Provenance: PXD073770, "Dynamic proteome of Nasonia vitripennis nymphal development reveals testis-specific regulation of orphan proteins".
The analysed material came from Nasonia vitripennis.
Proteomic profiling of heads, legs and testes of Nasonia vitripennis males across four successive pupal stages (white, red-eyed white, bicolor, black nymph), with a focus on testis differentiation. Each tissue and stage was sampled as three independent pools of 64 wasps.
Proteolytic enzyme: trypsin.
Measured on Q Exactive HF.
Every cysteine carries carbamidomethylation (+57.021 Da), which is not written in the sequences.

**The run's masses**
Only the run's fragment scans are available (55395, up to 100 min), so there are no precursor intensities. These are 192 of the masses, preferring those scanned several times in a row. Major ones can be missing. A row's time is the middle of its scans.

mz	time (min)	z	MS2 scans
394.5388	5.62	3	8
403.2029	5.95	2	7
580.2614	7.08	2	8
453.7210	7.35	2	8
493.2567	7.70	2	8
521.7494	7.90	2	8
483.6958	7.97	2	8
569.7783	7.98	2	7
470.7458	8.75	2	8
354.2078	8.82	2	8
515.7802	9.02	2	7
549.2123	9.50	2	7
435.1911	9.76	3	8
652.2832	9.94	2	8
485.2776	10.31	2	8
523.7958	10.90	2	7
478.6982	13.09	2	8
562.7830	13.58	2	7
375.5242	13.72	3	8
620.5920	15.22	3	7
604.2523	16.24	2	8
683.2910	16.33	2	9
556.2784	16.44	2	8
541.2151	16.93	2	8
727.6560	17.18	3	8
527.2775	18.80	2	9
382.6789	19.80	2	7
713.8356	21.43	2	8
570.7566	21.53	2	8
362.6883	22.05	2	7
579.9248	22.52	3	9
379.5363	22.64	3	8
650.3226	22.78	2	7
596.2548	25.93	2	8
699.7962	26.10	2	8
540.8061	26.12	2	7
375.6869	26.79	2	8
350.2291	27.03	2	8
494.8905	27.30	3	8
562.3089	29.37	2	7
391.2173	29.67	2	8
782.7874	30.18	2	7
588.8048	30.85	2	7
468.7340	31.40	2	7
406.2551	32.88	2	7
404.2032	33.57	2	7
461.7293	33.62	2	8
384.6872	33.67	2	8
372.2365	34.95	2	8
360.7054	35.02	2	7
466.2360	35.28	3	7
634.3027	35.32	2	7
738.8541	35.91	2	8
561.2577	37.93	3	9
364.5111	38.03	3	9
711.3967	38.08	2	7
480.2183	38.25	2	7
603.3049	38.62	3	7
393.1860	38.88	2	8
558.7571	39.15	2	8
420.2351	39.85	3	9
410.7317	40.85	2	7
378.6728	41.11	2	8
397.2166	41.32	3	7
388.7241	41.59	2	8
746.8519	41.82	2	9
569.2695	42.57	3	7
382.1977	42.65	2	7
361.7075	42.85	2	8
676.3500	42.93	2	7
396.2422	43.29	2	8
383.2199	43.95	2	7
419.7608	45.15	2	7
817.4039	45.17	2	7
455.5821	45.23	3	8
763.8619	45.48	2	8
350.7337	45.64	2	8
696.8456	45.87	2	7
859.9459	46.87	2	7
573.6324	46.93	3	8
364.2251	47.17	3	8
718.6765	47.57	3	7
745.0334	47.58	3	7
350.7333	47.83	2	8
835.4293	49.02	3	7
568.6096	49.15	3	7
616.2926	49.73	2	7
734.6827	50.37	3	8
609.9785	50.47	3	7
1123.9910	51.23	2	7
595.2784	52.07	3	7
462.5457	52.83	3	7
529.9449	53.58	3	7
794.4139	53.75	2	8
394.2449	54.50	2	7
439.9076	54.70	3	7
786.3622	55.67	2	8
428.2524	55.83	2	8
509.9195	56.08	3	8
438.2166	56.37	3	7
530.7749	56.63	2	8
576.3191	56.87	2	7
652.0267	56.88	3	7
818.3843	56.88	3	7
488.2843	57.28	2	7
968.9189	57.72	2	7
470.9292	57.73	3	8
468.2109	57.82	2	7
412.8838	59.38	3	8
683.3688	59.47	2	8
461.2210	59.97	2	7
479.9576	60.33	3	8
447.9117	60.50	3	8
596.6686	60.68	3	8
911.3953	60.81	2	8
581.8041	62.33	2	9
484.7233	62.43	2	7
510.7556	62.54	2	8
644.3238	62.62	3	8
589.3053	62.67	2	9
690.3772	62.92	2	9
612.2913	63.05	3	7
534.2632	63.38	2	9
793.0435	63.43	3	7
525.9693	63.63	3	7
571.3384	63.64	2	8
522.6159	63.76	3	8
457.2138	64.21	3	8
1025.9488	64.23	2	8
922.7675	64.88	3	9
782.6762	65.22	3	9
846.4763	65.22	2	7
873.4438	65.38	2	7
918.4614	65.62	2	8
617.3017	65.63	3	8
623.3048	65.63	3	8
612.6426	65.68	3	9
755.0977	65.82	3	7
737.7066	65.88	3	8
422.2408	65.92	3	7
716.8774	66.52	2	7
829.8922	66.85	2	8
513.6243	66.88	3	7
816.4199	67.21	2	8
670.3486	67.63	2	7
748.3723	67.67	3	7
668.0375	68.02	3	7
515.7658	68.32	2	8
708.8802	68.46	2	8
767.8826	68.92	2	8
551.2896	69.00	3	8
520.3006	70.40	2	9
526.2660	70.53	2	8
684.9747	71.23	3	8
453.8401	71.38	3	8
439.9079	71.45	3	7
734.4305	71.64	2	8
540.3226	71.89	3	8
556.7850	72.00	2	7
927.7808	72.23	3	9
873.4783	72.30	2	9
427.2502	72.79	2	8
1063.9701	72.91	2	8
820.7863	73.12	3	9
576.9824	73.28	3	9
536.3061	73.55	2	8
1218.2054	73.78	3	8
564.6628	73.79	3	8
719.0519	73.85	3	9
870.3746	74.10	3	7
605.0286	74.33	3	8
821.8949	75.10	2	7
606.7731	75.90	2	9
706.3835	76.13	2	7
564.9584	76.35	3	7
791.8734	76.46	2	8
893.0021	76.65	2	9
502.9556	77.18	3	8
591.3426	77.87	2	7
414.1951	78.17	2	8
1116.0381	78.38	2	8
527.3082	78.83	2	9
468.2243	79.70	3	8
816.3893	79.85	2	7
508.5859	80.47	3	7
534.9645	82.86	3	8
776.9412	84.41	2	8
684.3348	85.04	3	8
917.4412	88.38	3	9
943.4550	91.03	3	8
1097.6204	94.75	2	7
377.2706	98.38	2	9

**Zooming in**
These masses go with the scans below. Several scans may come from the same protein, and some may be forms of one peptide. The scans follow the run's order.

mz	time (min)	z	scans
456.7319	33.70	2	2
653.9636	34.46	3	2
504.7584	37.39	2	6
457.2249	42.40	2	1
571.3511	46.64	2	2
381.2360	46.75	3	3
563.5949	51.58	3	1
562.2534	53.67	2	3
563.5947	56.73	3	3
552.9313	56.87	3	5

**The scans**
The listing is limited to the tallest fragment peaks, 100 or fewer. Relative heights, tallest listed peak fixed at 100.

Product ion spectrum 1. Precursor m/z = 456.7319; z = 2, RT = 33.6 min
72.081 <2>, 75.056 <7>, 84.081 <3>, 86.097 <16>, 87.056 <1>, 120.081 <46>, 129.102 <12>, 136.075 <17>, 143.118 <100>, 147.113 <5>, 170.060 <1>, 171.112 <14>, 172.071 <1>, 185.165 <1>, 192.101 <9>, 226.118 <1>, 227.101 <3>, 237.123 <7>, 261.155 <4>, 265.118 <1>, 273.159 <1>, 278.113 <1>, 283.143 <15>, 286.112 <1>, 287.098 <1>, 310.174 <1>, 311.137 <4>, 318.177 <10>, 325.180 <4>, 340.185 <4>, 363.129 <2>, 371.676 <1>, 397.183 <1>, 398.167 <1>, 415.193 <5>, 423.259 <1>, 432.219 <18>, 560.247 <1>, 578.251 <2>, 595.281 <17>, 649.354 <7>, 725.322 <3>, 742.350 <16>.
Annotation: y(1) at 147.113; y(2) at 261.155; y(4) at 432.219; y(6) at 742.350; y(6) 2+ at 371.676; b(2) at 171.112; b(3) at 318.177; b(5) at 595.281; y(1)-H2O at 129.102; y(4)-NH3 at 415.193; y(6)-NH3 at 725.322; a(2) at 143.118; int. NG at 172.071; int. YN at 278.113; int. FY-CO at 283.143; int. NGN at 286.112; int. FY at 311.137; Imm-K-NH3 at 84.081; Imm-L/I at 86.097; Imm-N at 87.056; Imm-F at 120.081; Imm-Y at 136.075
Possible sequences:
1. GIFYNGNK: 0.99

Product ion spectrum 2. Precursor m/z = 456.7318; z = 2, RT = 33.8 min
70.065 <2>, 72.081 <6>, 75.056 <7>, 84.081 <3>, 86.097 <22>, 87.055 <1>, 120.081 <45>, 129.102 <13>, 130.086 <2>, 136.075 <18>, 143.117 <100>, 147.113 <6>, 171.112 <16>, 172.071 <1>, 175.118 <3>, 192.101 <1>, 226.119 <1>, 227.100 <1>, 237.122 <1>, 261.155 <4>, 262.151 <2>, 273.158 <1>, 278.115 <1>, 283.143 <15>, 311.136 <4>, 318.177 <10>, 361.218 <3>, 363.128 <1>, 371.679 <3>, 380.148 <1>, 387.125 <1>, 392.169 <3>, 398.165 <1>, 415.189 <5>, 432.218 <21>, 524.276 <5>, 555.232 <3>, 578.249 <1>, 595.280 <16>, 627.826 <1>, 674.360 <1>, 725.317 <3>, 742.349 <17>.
Same precursor as scan 1 and at about the same time. Shared peaks include that scan's b(2), b(3), b(5), y(1), y(2), y(4), y(6) and y(6) 2+.
Annotation: y(1) at 147.113; y(2) at 261.155; y(4) at 432.218; y(6) at 742.349; y(6) 2+ at 371.679; b(2) at 171.112; b(3) at 318.177; b(5) at 595.280; y(1)-H2O at 129.102; y(1)-NH3 at 130.086; y(4)-NH3 at 415.189; y(6)-NH3 at 725.317; a(2) at 143.117; int. NG at 172.071; int. YN at 278.115; int. FY-CO at 283.143; int. FY at 311.136; Imm-K-NH3 at 84.081; Imm-L/I at 86.097; Imm-N at 87.055; Imm-F at 120.081; Imm-Y at 136.075
Possible sequences:
1. GIFYNGNK: 0.99

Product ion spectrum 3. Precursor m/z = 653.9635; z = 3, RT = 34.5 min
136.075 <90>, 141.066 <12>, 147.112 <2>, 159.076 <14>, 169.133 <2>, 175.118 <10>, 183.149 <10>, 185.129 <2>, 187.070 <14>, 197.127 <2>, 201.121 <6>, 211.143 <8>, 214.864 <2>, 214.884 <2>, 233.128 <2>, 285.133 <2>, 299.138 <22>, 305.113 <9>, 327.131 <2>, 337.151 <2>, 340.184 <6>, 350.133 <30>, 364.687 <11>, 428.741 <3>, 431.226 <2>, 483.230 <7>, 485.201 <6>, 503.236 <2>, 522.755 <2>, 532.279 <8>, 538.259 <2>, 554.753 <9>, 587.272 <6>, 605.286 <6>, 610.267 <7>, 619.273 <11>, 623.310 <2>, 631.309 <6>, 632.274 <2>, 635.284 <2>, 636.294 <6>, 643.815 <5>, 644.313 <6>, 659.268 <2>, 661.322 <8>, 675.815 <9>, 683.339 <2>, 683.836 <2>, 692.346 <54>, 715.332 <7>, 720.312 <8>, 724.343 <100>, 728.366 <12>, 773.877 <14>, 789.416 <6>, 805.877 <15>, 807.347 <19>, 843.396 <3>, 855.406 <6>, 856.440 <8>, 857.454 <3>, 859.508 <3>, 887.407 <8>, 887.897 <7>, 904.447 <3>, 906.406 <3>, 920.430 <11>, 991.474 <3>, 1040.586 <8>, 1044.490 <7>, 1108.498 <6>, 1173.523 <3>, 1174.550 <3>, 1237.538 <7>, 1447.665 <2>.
Annotation: y(1) at 175.118; y(4) at 532.279; y(5) at 661.322; y(6) at 789.416; y(7) at 904.447; y(9) at 1108.498; y(9) 2+ at 554.753; y(10) at 1237.538; y(10) 2+ at 619.273; y(11) 2+ at 675.815; y(12) at 1447.665; y(12) 2+ at 724.343; y(13) 2+ at 805.877; y(14) 2+ at 887.407; b(2) at 187.070; b(3) at 350.133; y(9)-CH4SO 2+ at 522.755; y(10)-CH4SO 2+ at 587.272; y(10)-H2O 2+ at 610.267; y(11)-CH4SO 2+ at 643.815; y(12)-CH4SO 2+ at 692.346; y(12)-H2O 2+ at 715.332; y(13)-CH4SO 2+ at 773.877; y(14)-CH4SO 2+ at 855.406; a(2) at 159.076; int. PL-CO at 183.149; int. PL at 211.143; int. YY-CO at 299.138; int. YY at 327.131; int. PLE at 340.184; int. PLEGM[Oxidation]D at 659.268; Imm-Y at 136.075; y(11)-CH4SO 2+ M+1 at 644.313
Possible sequences:
1. GEYYPLEGM[Oxidation]DKETQQR: 0.99
Probably co-isolated: IKKLEEDIALSDDTNQK (3+, m/z 654.01): y(1) at 147.112; y(5) at 605.286; y(6) at 720.312; y(7) at 807.347; y(8) at 920.430; b(9) at 1040.586

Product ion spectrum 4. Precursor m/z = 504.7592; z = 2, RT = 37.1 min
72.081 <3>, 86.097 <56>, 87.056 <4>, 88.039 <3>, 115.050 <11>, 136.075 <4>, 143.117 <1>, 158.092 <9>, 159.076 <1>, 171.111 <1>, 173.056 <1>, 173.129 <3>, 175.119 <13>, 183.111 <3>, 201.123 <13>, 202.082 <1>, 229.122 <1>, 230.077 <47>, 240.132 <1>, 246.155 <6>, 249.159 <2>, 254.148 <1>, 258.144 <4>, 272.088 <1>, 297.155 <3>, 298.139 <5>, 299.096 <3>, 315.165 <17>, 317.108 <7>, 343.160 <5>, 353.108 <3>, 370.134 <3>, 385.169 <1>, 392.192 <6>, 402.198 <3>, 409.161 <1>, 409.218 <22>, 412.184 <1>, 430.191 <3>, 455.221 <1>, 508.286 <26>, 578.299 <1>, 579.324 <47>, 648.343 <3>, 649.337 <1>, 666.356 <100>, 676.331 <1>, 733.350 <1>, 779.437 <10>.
Annotation: y(1) at 175.119; y(2) at 246.155; y(3) at 409.218; y(4) at 508.286; y(5) at 579.324; y(6) at 666.356; y(7) at 779.437; b(2) at 115.050; b(3) at 230.077; b(4) at 343.160; b(5) at 430.191; y(1)-NH3 at 158.092; y(3)-NH3 at 392.192; y(6)-H2O at 648.343; b(5)-H2O at 412.184; a(2) at 87.056; a(3) at 202.082; a(4) at 315.165; a(5) at 402.198; int. AV-CO at 143.117; int. SA at 159.076; int. AV at 171.111; int. GD at 173.056; int. LS-CO at 173.129; int. LS-H2O at 183.111; int. LS at 201.123; int. SAV-H2O at 240.132; int. SAV at 258.144; Imm-V at 72.081; Imm-L/I at 86.097; Imm-D at 88.039; Imm-Y at 136.075
Possible sequences:
1. GGDLSAVYAR: 0.99

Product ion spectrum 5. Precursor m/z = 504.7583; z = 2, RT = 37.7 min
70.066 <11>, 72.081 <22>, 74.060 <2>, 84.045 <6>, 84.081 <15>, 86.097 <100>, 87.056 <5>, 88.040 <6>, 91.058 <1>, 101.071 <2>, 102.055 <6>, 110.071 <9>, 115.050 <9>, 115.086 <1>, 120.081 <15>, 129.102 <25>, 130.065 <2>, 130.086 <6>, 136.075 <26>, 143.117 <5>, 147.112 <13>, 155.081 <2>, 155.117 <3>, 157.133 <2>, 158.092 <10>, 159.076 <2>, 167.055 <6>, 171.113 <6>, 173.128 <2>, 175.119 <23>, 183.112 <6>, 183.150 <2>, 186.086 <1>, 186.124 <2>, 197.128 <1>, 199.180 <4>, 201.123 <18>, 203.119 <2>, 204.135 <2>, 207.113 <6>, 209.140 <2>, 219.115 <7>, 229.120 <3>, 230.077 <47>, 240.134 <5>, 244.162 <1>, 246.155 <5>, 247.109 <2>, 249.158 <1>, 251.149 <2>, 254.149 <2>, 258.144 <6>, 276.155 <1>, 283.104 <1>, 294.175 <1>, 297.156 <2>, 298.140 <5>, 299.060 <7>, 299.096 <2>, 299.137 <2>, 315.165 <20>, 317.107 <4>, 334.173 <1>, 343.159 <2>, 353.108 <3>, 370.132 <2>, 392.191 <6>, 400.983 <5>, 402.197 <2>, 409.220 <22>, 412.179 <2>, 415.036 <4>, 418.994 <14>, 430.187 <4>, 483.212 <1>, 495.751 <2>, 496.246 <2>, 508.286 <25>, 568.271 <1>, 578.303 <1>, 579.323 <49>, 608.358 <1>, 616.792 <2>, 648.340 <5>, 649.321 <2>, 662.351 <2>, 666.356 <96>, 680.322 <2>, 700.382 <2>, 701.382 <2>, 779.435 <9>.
The same precursor as scan 4. Shared peaks include that scan's b(5), y(1), y(2), y(3), y(4), y(5), y(6) and y(7).
Annotation: y(1) at 175.119; y(2) at 246.155; y(3) at 409.220; y(4) at 508.286; y(5) at 579.323; y(6) at 666.356; y(7) at 779.435; b(2) at 115.050; b(3) at 230.077; b(4) at 343.159; b(5) at 430.187; y(1)-NH3 at 158.092; y(3)-NH3 at 392.191; y(6)-H2O at 648.340; b(5)-H2O at 412.179; a(2) at 87.056; a(4) at 315.165; a(5) at 402.197; prec-H2O 2+ at 495.751; prec-NH3 2+ at 496.246; int. AV-CO at 143.117; int. SA at 159.076; int. AV at 171.113; int. LS-CO at 173.128; int. LS-H2O at 183.112; int. LS at 201.123; int. DL at 229.120; int. SAV-H2O at 240.134; int. SAV at 258.144; int. AVY at 334.173; Imm-V at 72.081; Imm-L/I at 86.097; Imm-D at 88.040; Imm-Y at 136.075
Possible sequences:
1. GGDLSAVYAR: 0.99

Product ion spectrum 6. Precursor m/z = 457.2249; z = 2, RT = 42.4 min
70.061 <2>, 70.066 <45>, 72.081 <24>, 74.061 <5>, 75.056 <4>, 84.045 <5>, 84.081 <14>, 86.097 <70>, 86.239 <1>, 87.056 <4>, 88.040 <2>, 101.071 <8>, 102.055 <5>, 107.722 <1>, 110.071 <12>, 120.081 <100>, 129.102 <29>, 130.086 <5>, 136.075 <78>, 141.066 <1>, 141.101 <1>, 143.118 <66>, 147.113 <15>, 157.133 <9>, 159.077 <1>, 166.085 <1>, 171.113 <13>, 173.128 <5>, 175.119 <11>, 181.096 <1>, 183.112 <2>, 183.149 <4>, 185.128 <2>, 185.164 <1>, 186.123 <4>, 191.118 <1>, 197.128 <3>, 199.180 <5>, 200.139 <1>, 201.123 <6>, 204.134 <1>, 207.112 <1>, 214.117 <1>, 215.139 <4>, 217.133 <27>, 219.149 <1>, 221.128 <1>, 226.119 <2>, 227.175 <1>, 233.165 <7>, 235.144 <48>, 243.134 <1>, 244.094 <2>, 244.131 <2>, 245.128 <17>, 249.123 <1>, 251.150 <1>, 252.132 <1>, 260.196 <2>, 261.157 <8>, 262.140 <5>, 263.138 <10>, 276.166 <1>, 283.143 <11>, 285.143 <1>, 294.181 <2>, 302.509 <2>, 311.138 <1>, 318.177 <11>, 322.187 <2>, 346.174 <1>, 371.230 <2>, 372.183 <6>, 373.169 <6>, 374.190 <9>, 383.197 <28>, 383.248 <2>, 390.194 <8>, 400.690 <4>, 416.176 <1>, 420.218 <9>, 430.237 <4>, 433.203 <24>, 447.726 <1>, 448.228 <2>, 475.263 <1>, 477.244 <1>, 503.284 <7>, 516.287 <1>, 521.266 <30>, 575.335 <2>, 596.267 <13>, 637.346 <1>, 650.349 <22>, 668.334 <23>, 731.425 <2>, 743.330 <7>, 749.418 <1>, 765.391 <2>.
Against scan 1, this peptide measures about 0.99 Da heavier. The peaks in common include that scan's b(2), b(3), y(1) and y(2). Moved by the same mass: scan 1's b(5) to 596.267, y(4) to 433.203, y(6) to 743.330.
Annotation: y(1) at 147.113; y(2) at 261.157; y(4) at 433.203; y(6) at 743.330; b(2) at 171.113; b(3) at 318.177; b(5) at 596.267; y(1)-H2O at 129.102; y(1)-NH3 at 130.086; y(2)-NH3 at 244.131; y(4)-NH3 at 416.176; a(2) at 143.118; int. FY-CO at 283.143; int. FY at 311.138; Imm-K-NH3 at 84.081; Imm-L/I at 86.097; Imm-N at 87.056; Imm-F at 120.081; Imm-Y at 136.075
Possible sequences:
1. GIFYN[Deamidated]GNK: 0.75
2. GIFYNGN[Deamidated]K: 0.05
The site of the modification is ambiguous.

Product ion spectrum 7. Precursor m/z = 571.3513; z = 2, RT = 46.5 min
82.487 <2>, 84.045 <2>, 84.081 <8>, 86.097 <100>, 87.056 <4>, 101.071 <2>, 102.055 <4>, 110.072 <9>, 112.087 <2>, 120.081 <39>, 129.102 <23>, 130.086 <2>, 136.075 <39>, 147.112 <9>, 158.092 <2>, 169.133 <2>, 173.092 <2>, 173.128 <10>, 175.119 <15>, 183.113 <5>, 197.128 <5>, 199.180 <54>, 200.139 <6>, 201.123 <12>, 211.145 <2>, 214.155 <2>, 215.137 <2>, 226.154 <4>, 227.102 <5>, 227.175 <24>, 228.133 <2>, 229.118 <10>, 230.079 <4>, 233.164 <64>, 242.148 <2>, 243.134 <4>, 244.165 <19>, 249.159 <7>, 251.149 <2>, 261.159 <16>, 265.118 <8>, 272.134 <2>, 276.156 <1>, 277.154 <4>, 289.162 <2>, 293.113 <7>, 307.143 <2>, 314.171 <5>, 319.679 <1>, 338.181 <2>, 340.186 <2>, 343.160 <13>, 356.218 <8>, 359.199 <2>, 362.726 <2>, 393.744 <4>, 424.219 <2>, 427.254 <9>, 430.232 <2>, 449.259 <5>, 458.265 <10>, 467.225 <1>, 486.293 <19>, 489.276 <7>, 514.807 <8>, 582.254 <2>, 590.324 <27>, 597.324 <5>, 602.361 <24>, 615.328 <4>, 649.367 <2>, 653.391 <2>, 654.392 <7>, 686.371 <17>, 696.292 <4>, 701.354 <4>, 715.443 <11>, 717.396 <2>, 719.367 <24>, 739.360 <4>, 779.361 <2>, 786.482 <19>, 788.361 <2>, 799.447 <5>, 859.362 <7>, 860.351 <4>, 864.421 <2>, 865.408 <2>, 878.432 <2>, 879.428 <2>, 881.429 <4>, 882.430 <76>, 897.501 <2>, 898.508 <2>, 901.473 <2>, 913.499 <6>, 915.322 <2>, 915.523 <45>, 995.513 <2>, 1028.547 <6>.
Annotation: y(1) at 175.119; y(5) at 602.361; y(6) at 715.443; y(7) at 786.482; y(7) 2+ at 393.744; y(8) at 915.523; y(8) 2+ at 458.265; y(9) 2+ at 514.807; b(2) at 227.175; b(3) at 356.218; b(4) at 427.254; y(1)-NH3 at 158.092; y(8)-H2O 2+ at 449.259; a(2) at 199.180; int. ALG at 242.148; int. IEA at 314.171; Imm-E-H2O at 84.045; Imm-K-NH3 at 84.081; Imm-L/I at 86.097; Imm-E at 102.055; Imm-R-NH3 at 112.087
Possible sequences:
1. LIEALGKLER: 0.99

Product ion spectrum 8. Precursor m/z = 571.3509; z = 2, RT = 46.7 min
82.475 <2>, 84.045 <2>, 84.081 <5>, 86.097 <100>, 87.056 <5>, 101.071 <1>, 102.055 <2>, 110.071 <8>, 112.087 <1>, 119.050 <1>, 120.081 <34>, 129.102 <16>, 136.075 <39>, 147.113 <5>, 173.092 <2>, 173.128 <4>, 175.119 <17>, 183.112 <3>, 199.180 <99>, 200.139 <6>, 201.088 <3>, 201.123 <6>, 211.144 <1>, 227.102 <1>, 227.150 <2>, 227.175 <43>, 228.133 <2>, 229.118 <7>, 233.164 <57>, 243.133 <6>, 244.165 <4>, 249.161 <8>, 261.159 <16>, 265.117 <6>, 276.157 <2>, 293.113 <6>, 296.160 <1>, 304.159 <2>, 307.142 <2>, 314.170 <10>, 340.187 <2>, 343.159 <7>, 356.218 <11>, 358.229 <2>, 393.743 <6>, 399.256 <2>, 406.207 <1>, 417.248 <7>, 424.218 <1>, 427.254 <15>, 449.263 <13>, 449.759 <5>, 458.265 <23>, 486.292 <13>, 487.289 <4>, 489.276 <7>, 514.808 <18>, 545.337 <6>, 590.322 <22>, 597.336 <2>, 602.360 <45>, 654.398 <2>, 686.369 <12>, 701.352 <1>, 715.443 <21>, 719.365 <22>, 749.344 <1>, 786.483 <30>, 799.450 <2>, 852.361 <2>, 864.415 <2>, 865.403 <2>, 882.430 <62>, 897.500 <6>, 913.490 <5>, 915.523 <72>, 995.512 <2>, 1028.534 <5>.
Same precursor as scan 7 and at about the same time. Recurring here: scan 7's y(1), y(5), y(6), y(7), y(7) 2+, y(8), y(8) 2+ and y(9) 2+.
Annotation: y(1) at 175.119; y(2) at 304.159; y(3) at 417.248; y(4) at 545.337; y(5) at 602.360; y(6) at 715.443; y(6) 2+ at 358.229; y(7) at 786.483; y(7) 2+ at 393.743; y(8) at 915.523; y(8) 2+ at 458.265; y(9) 2+ at 514.808; b(2) at 227.175; b(3) at 356.218; b(4) at 427.254; y(8)-H2O 2+ at 449.263; a(2) at 199.180; a(4) at 399.256; int. EA-CO at 173.092; int. EA at 201.088; int. IE at 243.133; int. IEA-H2O at 296.160; int. IEA at 314.170; Imm-E-H2O at 84.045; Imm-K-NH3 at 84.081; Imm-L/I at 86.097; Imm-E at 102.055; Imm-R-NH3 at 112.087
Possible sequences:
1. LIEALGKLER: 0.99

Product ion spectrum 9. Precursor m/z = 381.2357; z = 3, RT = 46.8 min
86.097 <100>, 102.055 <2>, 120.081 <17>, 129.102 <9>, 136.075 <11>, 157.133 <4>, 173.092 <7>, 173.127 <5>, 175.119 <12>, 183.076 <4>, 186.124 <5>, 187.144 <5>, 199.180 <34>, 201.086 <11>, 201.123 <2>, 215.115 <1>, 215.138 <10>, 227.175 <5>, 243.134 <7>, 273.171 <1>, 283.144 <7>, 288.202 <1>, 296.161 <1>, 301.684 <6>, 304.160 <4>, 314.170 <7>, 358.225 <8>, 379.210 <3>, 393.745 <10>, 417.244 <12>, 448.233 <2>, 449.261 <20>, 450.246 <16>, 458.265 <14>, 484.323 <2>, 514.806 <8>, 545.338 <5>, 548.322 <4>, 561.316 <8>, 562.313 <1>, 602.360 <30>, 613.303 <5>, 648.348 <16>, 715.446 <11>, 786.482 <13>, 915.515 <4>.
Same neutral mass as scan 8, at another charge and at about the same time. Shared peaks include that scan's y(5), y(6), y(6) 2+, y(7), y(7) 2+, y(8), y(8) 2+ and y(9) 2+.
Annotation: y(1) at 175.119; y(2) at 304.160; y(3) at 417.244; y(4) at 545.338; y(4) 2+ at 273.171; y(5) at 602.360; y(5) 2+ at 301.684; y(6) at 715.446; y(6) 2+ at 358.225; y(7) at 786.482; y(7) 2+ at 393.745; y(8) at 915.515; y(8) 2+ at 458.265; y(9) 2+ at 514.806; b(2) at 227.175; y(8)-H2O 2+ at 449.261; a(2) at 199.180; int. EA-CO at 173.092; int. EA-H2O at 183.076; int. GK at 186.124; int. EA at 201.086; int. IE-CO at 215.138; int. IE at 243.134; int. IEA-H2O at 296.161; int. IEA at 314.170; Imm-L/I at 86.097; Imm-E at 102.055
Possible sequences:
1. LIEALGKLER: 0.99

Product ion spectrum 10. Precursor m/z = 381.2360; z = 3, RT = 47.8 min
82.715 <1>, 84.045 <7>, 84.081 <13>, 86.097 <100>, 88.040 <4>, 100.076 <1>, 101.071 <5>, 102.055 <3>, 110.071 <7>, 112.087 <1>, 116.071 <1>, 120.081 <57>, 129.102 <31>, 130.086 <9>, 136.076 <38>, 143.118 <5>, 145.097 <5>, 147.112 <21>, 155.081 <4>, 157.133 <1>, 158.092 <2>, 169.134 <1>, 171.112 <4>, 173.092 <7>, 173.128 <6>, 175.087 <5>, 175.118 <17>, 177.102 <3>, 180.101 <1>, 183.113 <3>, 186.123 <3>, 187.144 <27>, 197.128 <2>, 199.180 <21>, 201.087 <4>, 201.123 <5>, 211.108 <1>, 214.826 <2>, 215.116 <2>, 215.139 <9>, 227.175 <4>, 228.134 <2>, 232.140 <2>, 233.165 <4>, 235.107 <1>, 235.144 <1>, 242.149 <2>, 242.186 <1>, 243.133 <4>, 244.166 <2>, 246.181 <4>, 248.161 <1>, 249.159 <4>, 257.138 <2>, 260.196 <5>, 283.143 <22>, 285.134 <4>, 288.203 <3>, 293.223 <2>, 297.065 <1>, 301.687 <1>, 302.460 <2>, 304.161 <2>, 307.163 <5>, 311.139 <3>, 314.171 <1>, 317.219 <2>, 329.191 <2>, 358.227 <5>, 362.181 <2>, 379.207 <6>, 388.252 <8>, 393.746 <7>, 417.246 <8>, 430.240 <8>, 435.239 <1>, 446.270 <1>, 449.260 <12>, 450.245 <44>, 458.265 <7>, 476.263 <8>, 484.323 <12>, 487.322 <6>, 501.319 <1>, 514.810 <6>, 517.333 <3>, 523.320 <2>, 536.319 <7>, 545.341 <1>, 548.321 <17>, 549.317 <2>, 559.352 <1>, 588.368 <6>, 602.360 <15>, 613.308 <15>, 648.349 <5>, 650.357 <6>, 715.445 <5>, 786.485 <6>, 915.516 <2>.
The same precursor as scan 9. The peaks in common include scan 9's y(5) 2+, y(6), y(6) 2+, y(7), y(7) 2+, y(8), y(8) 2+ and y(9) 2+.
Annotation: y(1) at 175.118; y(2) at 304.161; y(3) at 417.246; y(4) at 545.341; y(5) at 602.360; y(5) 2+ at 301.687; y(6) at 715.445; y(6) 2+ at 358.227; y(7) at 786.485; y(7) 2+ at 393.746; y(8) at 915.516; y(8) 2+ at 458.265; y(9) 2+ at 514.810; b(2) at 227.175; y(1)-NH3 at 158.092; y(8)-H2O 2+ at 449.260; a(2) at 199.180; int. ALG at 242.149; int. IEA at 314.171; Imm-E-H2O at 84.045; Imm-K-NH3 at 84.081; Imm-L/I at 86.097; Imm-E at 102.055; Imm-R-NH3 at 112.087
Possible sequences:
1. LIEALGKLER: 0.99

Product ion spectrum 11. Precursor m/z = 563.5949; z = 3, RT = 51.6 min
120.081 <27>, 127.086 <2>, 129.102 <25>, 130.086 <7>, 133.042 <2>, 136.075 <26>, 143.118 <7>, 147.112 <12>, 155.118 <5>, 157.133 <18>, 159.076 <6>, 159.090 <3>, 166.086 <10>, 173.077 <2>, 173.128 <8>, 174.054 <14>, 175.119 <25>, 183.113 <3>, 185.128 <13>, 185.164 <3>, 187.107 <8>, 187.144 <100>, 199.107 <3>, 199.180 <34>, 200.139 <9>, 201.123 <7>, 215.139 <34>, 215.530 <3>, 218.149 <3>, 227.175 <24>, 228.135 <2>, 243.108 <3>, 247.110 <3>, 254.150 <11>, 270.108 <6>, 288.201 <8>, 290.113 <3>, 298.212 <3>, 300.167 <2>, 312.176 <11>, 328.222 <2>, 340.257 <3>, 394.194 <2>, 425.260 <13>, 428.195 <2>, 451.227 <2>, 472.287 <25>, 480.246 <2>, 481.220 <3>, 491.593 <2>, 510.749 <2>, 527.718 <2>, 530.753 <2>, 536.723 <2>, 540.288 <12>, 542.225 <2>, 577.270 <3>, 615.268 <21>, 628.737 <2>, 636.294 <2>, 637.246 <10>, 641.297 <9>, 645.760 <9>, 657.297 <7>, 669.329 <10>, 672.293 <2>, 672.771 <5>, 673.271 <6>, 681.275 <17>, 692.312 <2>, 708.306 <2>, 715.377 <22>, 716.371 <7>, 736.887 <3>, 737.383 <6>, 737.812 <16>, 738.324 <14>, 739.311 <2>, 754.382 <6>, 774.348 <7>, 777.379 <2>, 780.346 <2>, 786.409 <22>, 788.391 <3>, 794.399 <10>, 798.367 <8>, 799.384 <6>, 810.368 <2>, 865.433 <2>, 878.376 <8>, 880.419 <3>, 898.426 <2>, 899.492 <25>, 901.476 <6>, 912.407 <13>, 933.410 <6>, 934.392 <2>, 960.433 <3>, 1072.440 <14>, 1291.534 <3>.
Annotation: y(1) at 175.119; y(2) at 288.201; y(3) at 425.260; y(4) at 540.288; y(5) at 669.329; y(6) at 798.367; y(7) at 912.407; y(8) at 1072.440; y(8) 2+ at 536.723; y(9) 2+ at 645.760; y(10) 2+ at 681.275; y(11) 2+ at 737.812; b(2) at 215.139; b(3) at 328.222; y(6)-H2O at 780.346; y(8)-H2O 2+ at 527.718; y(9)-NH3 2+ at 637.246; y(10)-NH3 2+ at 672.771; a(2) at 187.144; int. LLA at 298.212; Imm-C(cam) at 133.042; Imm-W at 159.090; y(10)-NH3 2+ M+1 at 673.271
Possible sequences:
1. TLLAW[Dioxidation]CNEEDHLR: 0.90

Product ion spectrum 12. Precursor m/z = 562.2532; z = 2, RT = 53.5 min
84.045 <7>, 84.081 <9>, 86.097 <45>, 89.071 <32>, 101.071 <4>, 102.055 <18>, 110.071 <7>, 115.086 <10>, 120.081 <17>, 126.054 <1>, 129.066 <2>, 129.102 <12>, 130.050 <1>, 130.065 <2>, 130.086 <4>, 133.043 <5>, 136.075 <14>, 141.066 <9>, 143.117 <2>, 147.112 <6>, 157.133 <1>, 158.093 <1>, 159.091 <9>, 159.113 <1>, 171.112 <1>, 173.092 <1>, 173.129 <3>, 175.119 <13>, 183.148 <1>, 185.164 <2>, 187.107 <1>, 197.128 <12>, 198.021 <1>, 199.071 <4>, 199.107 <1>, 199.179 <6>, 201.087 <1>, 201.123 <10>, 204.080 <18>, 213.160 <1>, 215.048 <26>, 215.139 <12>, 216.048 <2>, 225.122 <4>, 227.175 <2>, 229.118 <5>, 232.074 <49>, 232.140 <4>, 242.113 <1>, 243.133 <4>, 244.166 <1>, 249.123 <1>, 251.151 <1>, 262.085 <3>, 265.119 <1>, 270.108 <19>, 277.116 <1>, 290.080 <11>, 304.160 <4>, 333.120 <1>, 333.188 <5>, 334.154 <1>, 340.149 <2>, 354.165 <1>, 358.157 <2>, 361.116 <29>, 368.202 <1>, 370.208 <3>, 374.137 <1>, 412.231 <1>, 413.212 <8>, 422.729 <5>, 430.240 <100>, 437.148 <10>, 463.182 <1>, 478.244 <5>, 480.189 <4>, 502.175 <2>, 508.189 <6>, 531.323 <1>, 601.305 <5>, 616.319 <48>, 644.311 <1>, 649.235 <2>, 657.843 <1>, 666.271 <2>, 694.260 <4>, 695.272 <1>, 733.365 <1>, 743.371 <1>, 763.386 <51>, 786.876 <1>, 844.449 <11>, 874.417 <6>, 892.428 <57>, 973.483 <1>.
Annotation: y(1) at 175.119; y(2) at 232.140; y(3) at 333.188; y(4) at 430.240; y(5) at 616.319; y(6) at 763.386; y(7) at 892.428; b(2) at 232.074; b(3) at 361.116; b(4) at 508.189; b(5) at 694.260; y(1)-NH3 at 158.093; y(4)-H2O at 412.231; y(4)-NH3 at 413.212; y(7)-H2O at 874.417; a(2) at 204.080; a(3) at 333.120; a(4) at 480.189; a(5) at 666.271; int. PT-CO at 171.112; int. PT at 199.107; int. EF-CO at 249.123; int. CE-CO at 262.085; int. EF at 277.116; int. CE at 290.080; int. FW at 334.154; int. CEF at 437.148; Imm-E-H2O at 84.045; Imm-E at 102.055; Imm-F at 120.081; Imm-C(cam) at 133.043; Imm-W at 159.091
Possible sequences:
1. ACEFWPTGR: 0.99

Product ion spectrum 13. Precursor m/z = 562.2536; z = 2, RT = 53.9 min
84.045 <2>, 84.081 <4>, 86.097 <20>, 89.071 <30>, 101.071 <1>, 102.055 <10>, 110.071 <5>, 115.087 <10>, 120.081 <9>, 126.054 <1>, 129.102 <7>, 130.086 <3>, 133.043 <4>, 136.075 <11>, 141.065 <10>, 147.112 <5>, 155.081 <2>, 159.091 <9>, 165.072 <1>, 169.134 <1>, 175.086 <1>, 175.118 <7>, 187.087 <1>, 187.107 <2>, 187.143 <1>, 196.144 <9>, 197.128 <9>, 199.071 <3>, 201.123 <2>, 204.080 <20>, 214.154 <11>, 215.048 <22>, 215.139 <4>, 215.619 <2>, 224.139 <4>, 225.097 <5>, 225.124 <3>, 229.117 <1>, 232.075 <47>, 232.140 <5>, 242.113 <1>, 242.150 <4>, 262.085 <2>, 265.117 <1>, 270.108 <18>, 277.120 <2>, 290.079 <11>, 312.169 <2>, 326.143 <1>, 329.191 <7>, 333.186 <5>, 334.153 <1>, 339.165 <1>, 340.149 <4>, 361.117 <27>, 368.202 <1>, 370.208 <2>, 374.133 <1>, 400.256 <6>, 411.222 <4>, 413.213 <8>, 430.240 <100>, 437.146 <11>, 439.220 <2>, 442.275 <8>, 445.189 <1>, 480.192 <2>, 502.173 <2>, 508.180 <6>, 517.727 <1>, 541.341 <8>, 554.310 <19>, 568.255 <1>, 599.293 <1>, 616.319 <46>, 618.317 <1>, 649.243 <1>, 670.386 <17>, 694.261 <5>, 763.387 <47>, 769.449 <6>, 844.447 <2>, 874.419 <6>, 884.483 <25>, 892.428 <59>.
Same precursor as scan 12 and at about the same time. Recurring here: scan 12's b(5), y(1), y(2), y(3), y(4), y(5), y(6) and y(7).
Annotation: y(1) at 175.118; y(2) at 232.140; y(3) at 333.186; y(4) at 430.240; y(5) at 616.319; y(6) at 763.387; y(7) at 892.428; b(2) at 232.075; b(3) at 361.117; b(4) at 508.180; b(5) at 694.261; y(4)-NH3 at 413.213; y(5)-NH3 at 599.293; y(7)-H2O at 874.419; y(8)-H2O 2+ at 517.727; a(2) at 204.080; a(4) at 480.192; int. CE-CO at 262.085; int. EF at 277.120; int. CE at 290.079; int. FW at 334.153; int. CEF at 437.146; Imm-E-H2O at 84.045; Imm-E at 102.055; Imm-F at 120.081; Imm-C(cam) at 133.043; Imm-W at 159.091
Possible sequences:
1. ACEFWPTGR: 0.99

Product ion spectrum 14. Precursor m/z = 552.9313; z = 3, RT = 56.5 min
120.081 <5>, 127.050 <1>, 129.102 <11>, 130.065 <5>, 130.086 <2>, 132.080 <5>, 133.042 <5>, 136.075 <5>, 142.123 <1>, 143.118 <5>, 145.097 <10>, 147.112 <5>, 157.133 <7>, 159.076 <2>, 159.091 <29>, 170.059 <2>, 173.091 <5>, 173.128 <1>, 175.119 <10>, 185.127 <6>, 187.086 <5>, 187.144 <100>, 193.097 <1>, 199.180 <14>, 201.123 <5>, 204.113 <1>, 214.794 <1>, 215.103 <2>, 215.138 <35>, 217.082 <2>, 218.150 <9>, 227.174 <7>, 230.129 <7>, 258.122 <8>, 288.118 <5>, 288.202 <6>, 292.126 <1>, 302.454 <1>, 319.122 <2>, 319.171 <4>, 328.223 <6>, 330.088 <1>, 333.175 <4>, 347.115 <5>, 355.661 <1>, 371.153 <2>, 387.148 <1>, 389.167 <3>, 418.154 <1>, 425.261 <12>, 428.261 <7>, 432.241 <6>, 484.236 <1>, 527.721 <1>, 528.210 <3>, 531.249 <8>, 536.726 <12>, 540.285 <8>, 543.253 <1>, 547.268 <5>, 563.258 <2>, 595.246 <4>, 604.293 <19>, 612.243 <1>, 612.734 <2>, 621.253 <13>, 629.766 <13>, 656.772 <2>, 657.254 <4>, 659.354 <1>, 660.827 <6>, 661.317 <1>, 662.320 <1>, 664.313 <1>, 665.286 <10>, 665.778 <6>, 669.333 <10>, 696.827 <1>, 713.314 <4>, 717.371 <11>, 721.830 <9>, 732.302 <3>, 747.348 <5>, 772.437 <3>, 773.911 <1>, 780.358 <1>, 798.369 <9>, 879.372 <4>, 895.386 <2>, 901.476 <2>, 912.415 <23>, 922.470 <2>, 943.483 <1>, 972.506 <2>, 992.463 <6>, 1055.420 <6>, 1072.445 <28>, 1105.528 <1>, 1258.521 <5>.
Against scan 11, the neutral mass is about 31.99 Da lighter. Recurring here: that scan's y(2), y(3), y(4), y(5), y(6), y(7), y(8) and y(8) 2+. Shifted by that mass, divided by the ion's charge: that scan's y(9) 2+ to 629.766, y(10) 2+ to 665.286, y(11) 2+ to 721.830.
Annotation: y(1) at 175.119; y(2) at 288.202; y(3) at 425.261; y(4) at 540.285; y(5) at 669.333; y(6) at 798.369; y(7) at 912.415; y(8) at 1072.445; y(8) 2+ at 536.726; y(9) at 1258.521; y(9) 2+ at 629.766; y(10) 2+ at 665.286; y(11) 2+ at 721.830; b(2) at 215.138; b(3) at 328.223; y(6)-H2O at 780.358; y(7)-NH3 at 895.386; y(8)-NH3 at 1055.420; y(8)-H2O 2+ at 527.721; y(8)-NH3 2+ at 528.210; y(9)-NH3 2+ at 621.253; y(10)-NH3 2+ at 656.772; y(11)-NH3 2+ at 713.314; a(2) at 187.144; int. LA-CO at 157.133; int. LA at 185.127; int. LL-CO at 199.180; int. LL at 227.174; int. AW-CO at 230.129; int. AW at 258.122; int. WC-CO at 319.122; int. WC at 347.115; int. AWC at 418.154; Imm-C(cam) at 133.042; Imm-W at 159.091
Possible sequences:
1. TLLAWCNEEDHLR: 0.99

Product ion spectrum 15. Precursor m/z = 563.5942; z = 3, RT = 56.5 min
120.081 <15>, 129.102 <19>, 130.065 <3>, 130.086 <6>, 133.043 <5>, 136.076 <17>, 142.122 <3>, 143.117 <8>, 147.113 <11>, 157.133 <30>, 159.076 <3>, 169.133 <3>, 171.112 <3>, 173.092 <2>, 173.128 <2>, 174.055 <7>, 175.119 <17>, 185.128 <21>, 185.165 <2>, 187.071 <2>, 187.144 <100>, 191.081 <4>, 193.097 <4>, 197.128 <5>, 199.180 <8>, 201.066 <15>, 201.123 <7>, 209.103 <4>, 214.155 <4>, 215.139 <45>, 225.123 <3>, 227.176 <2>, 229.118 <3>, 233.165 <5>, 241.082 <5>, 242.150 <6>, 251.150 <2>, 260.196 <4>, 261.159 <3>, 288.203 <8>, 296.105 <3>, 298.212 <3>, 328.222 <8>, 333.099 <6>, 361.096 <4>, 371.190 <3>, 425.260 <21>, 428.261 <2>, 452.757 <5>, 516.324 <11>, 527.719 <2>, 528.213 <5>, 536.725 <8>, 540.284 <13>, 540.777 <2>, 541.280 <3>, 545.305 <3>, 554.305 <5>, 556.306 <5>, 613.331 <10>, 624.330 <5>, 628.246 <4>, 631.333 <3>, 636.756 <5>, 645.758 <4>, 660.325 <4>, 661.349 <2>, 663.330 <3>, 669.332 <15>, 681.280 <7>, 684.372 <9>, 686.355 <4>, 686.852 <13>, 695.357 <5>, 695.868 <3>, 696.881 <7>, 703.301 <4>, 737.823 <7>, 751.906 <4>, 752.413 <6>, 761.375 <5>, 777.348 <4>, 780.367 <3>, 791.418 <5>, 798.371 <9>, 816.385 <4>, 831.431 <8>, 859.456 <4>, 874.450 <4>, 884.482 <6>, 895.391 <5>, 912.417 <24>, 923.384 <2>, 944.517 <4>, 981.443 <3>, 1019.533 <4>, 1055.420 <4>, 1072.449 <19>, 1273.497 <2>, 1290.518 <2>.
The same precursor as scan 11, but 5 min later. Shared peaks include that scan's y(5), y(6), y(7), y(8), y(8) 2+, y(9) 2+, y(10) 2+ and y(11) 2+.
Annotation: y(1) at 175.119; y(2) at 288.203; y(3) at 425.260; y(4) at 540.284; y(5) at 669.332; y(6) at 798.371; y(7) at 912.417; y(8) at 1072.449; y(8) 2+ at 536.725; y(9) at 1290.518; y(9) 2+ at 645.758; y(10) 2+ at 681.280; y(11) 2+ at 737.823; b(2) at 215.139; b(3) at 328.222; b(6) at 777.348; y(6)-H2O at 780.367; y(7)-NH3 at 895.391; y(8)-NH3 at 1055.420; y(8)-H2O 2+ at 527.719; y(8)-NH3 2+ at 528.213; y(9)-NH3 at 1273.497; y(9)-H2O 2+ at 636.756; b(2)-H2O at 197.128; a(2) at 187.144; int. LA-CO at 157.133; int. LA at 185.128; int. LL-CO at 199.180; int. LL at 227.176; int. HL at 251.150; int. LLA at 298.212; Imm-C(cam) at 133.043
Possible sequences:
1. TLLAW[Dioxidation]CNEEDHLR: 0.90

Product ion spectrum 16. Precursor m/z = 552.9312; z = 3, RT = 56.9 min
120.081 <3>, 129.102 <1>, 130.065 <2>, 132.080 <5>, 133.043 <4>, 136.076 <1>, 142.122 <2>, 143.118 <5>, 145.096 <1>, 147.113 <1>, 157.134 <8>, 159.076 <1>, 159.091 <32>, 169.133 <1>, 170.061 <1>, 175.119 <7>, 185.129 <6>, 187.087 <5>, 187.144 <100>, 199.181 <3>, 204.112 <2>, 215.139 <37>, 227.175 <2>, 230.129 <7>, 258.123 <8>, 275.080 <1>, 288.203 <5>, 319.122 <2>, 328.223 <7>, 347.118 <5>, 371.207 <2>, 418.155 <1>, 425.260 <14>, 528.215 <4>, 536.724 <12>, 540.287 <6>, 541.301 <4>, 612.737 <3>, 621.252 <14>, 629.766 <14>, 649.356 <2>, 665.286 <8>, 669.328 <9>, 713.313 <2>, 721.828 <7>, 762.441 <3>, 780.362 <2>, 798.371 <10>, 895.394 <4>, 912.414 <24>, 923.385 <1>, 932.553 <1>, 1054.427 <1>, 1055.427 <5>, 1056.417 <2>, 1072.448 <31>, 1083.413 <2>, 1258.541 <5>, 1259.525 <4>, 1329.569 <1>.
The same precursor as scan 14 and at about the same time. Shared peaks include that scan's y(5), y(6), y(7), y(8), y(8) 2+, y(9) 2+, y(10) 2+ and y(11) 2+.
Annotation: y(1) at 175.119; y(2) at 288.203; y(3) at 425.260; y(4) at 540.287; y(5) at 669.328; y(6) at 798.371; y(7) at 912.414; y(8) at 1072.448; y(8) 2+ at 536.724; y(9) 2+ at 629.766; y(10) at 1329.569; y(10) 2+ at 665.286; y(11) 2+ at 721.828; b(2) at 215.139; b(3) at 328.223; y(6)-H2O at 780.362; y(7)-NH3 at 895.394; y(8)-H2O at 1054.427; y(8)-NH3 at 1055.427; y(8)-NH3 2+ at 528.215; y(9)-NH3 2+ at 621.252; y(11)-NH3 2+ at 713.313; a(2) at 187.144; int. LA-CO at 157.134; int. LA at 185.129; int. LL-CO at 199.181; int. LL at 227.175; int. AW-CO at 230.129; int. AW at 258.123; int. CN at 275.080; int. WC-CO at 319.122; int. WC at 347.118; int. LAW at 371.207; int. AWC at 418.155; Imm-C(cam) at 133.043; Imm-W at 159.091
Possible sequences:
1. TLLAWCNEEDHLR: 0.99

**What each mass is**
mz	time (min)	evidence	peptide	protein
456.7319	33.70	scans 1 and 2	GIFYNGNK	arginine kinase (A0A7M7Q194)
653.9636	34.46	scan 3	GEYYPLEGM[Oxidation]DKETQQR	arginine kinase (A0A7M7Q194)
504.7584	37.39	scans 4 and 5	GGDLSAVYAR	arginine kinase (A0A7M7Q194)
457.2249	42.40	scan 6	GIFYN[Deamidated]GNK (uncertain)	arginine kinase (A0A7M7Q194), if the peptide is right
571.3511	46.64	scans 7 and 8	LIEALGKLER	arginine kinase (A0A7M7Q194)
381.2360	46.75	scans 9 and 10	LIEALGKLER	arginine kinase (A0A7M7Q194)
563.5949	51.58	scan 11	TLLAW[Dioxidation]CNEEDHLR	arginine kinase (A0A7M7Q194)
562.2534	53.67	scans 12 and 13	ACEFWPTGR	arginine kinase (A0A7M7Q194)
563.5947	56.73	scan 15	TLLAW[Dioxidation]CNEEDHLR	arginine kinase (A0A7M7Q194)
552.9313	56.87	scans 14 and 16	TLLAWCNEEDHLR	arginine kinase (A0A7M7Q194)

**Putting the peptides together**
- Scans 1, 2, 3, 4, 5, 7, 8, 9, 10, 11, 12, 13, 14, 15 and 16: 6 peptides of arginine kinase (A0A7M7Q194). These scans cover residues 248-263, 283-312 and 319-338 of its 440 residues. Scan 6 may belong here too.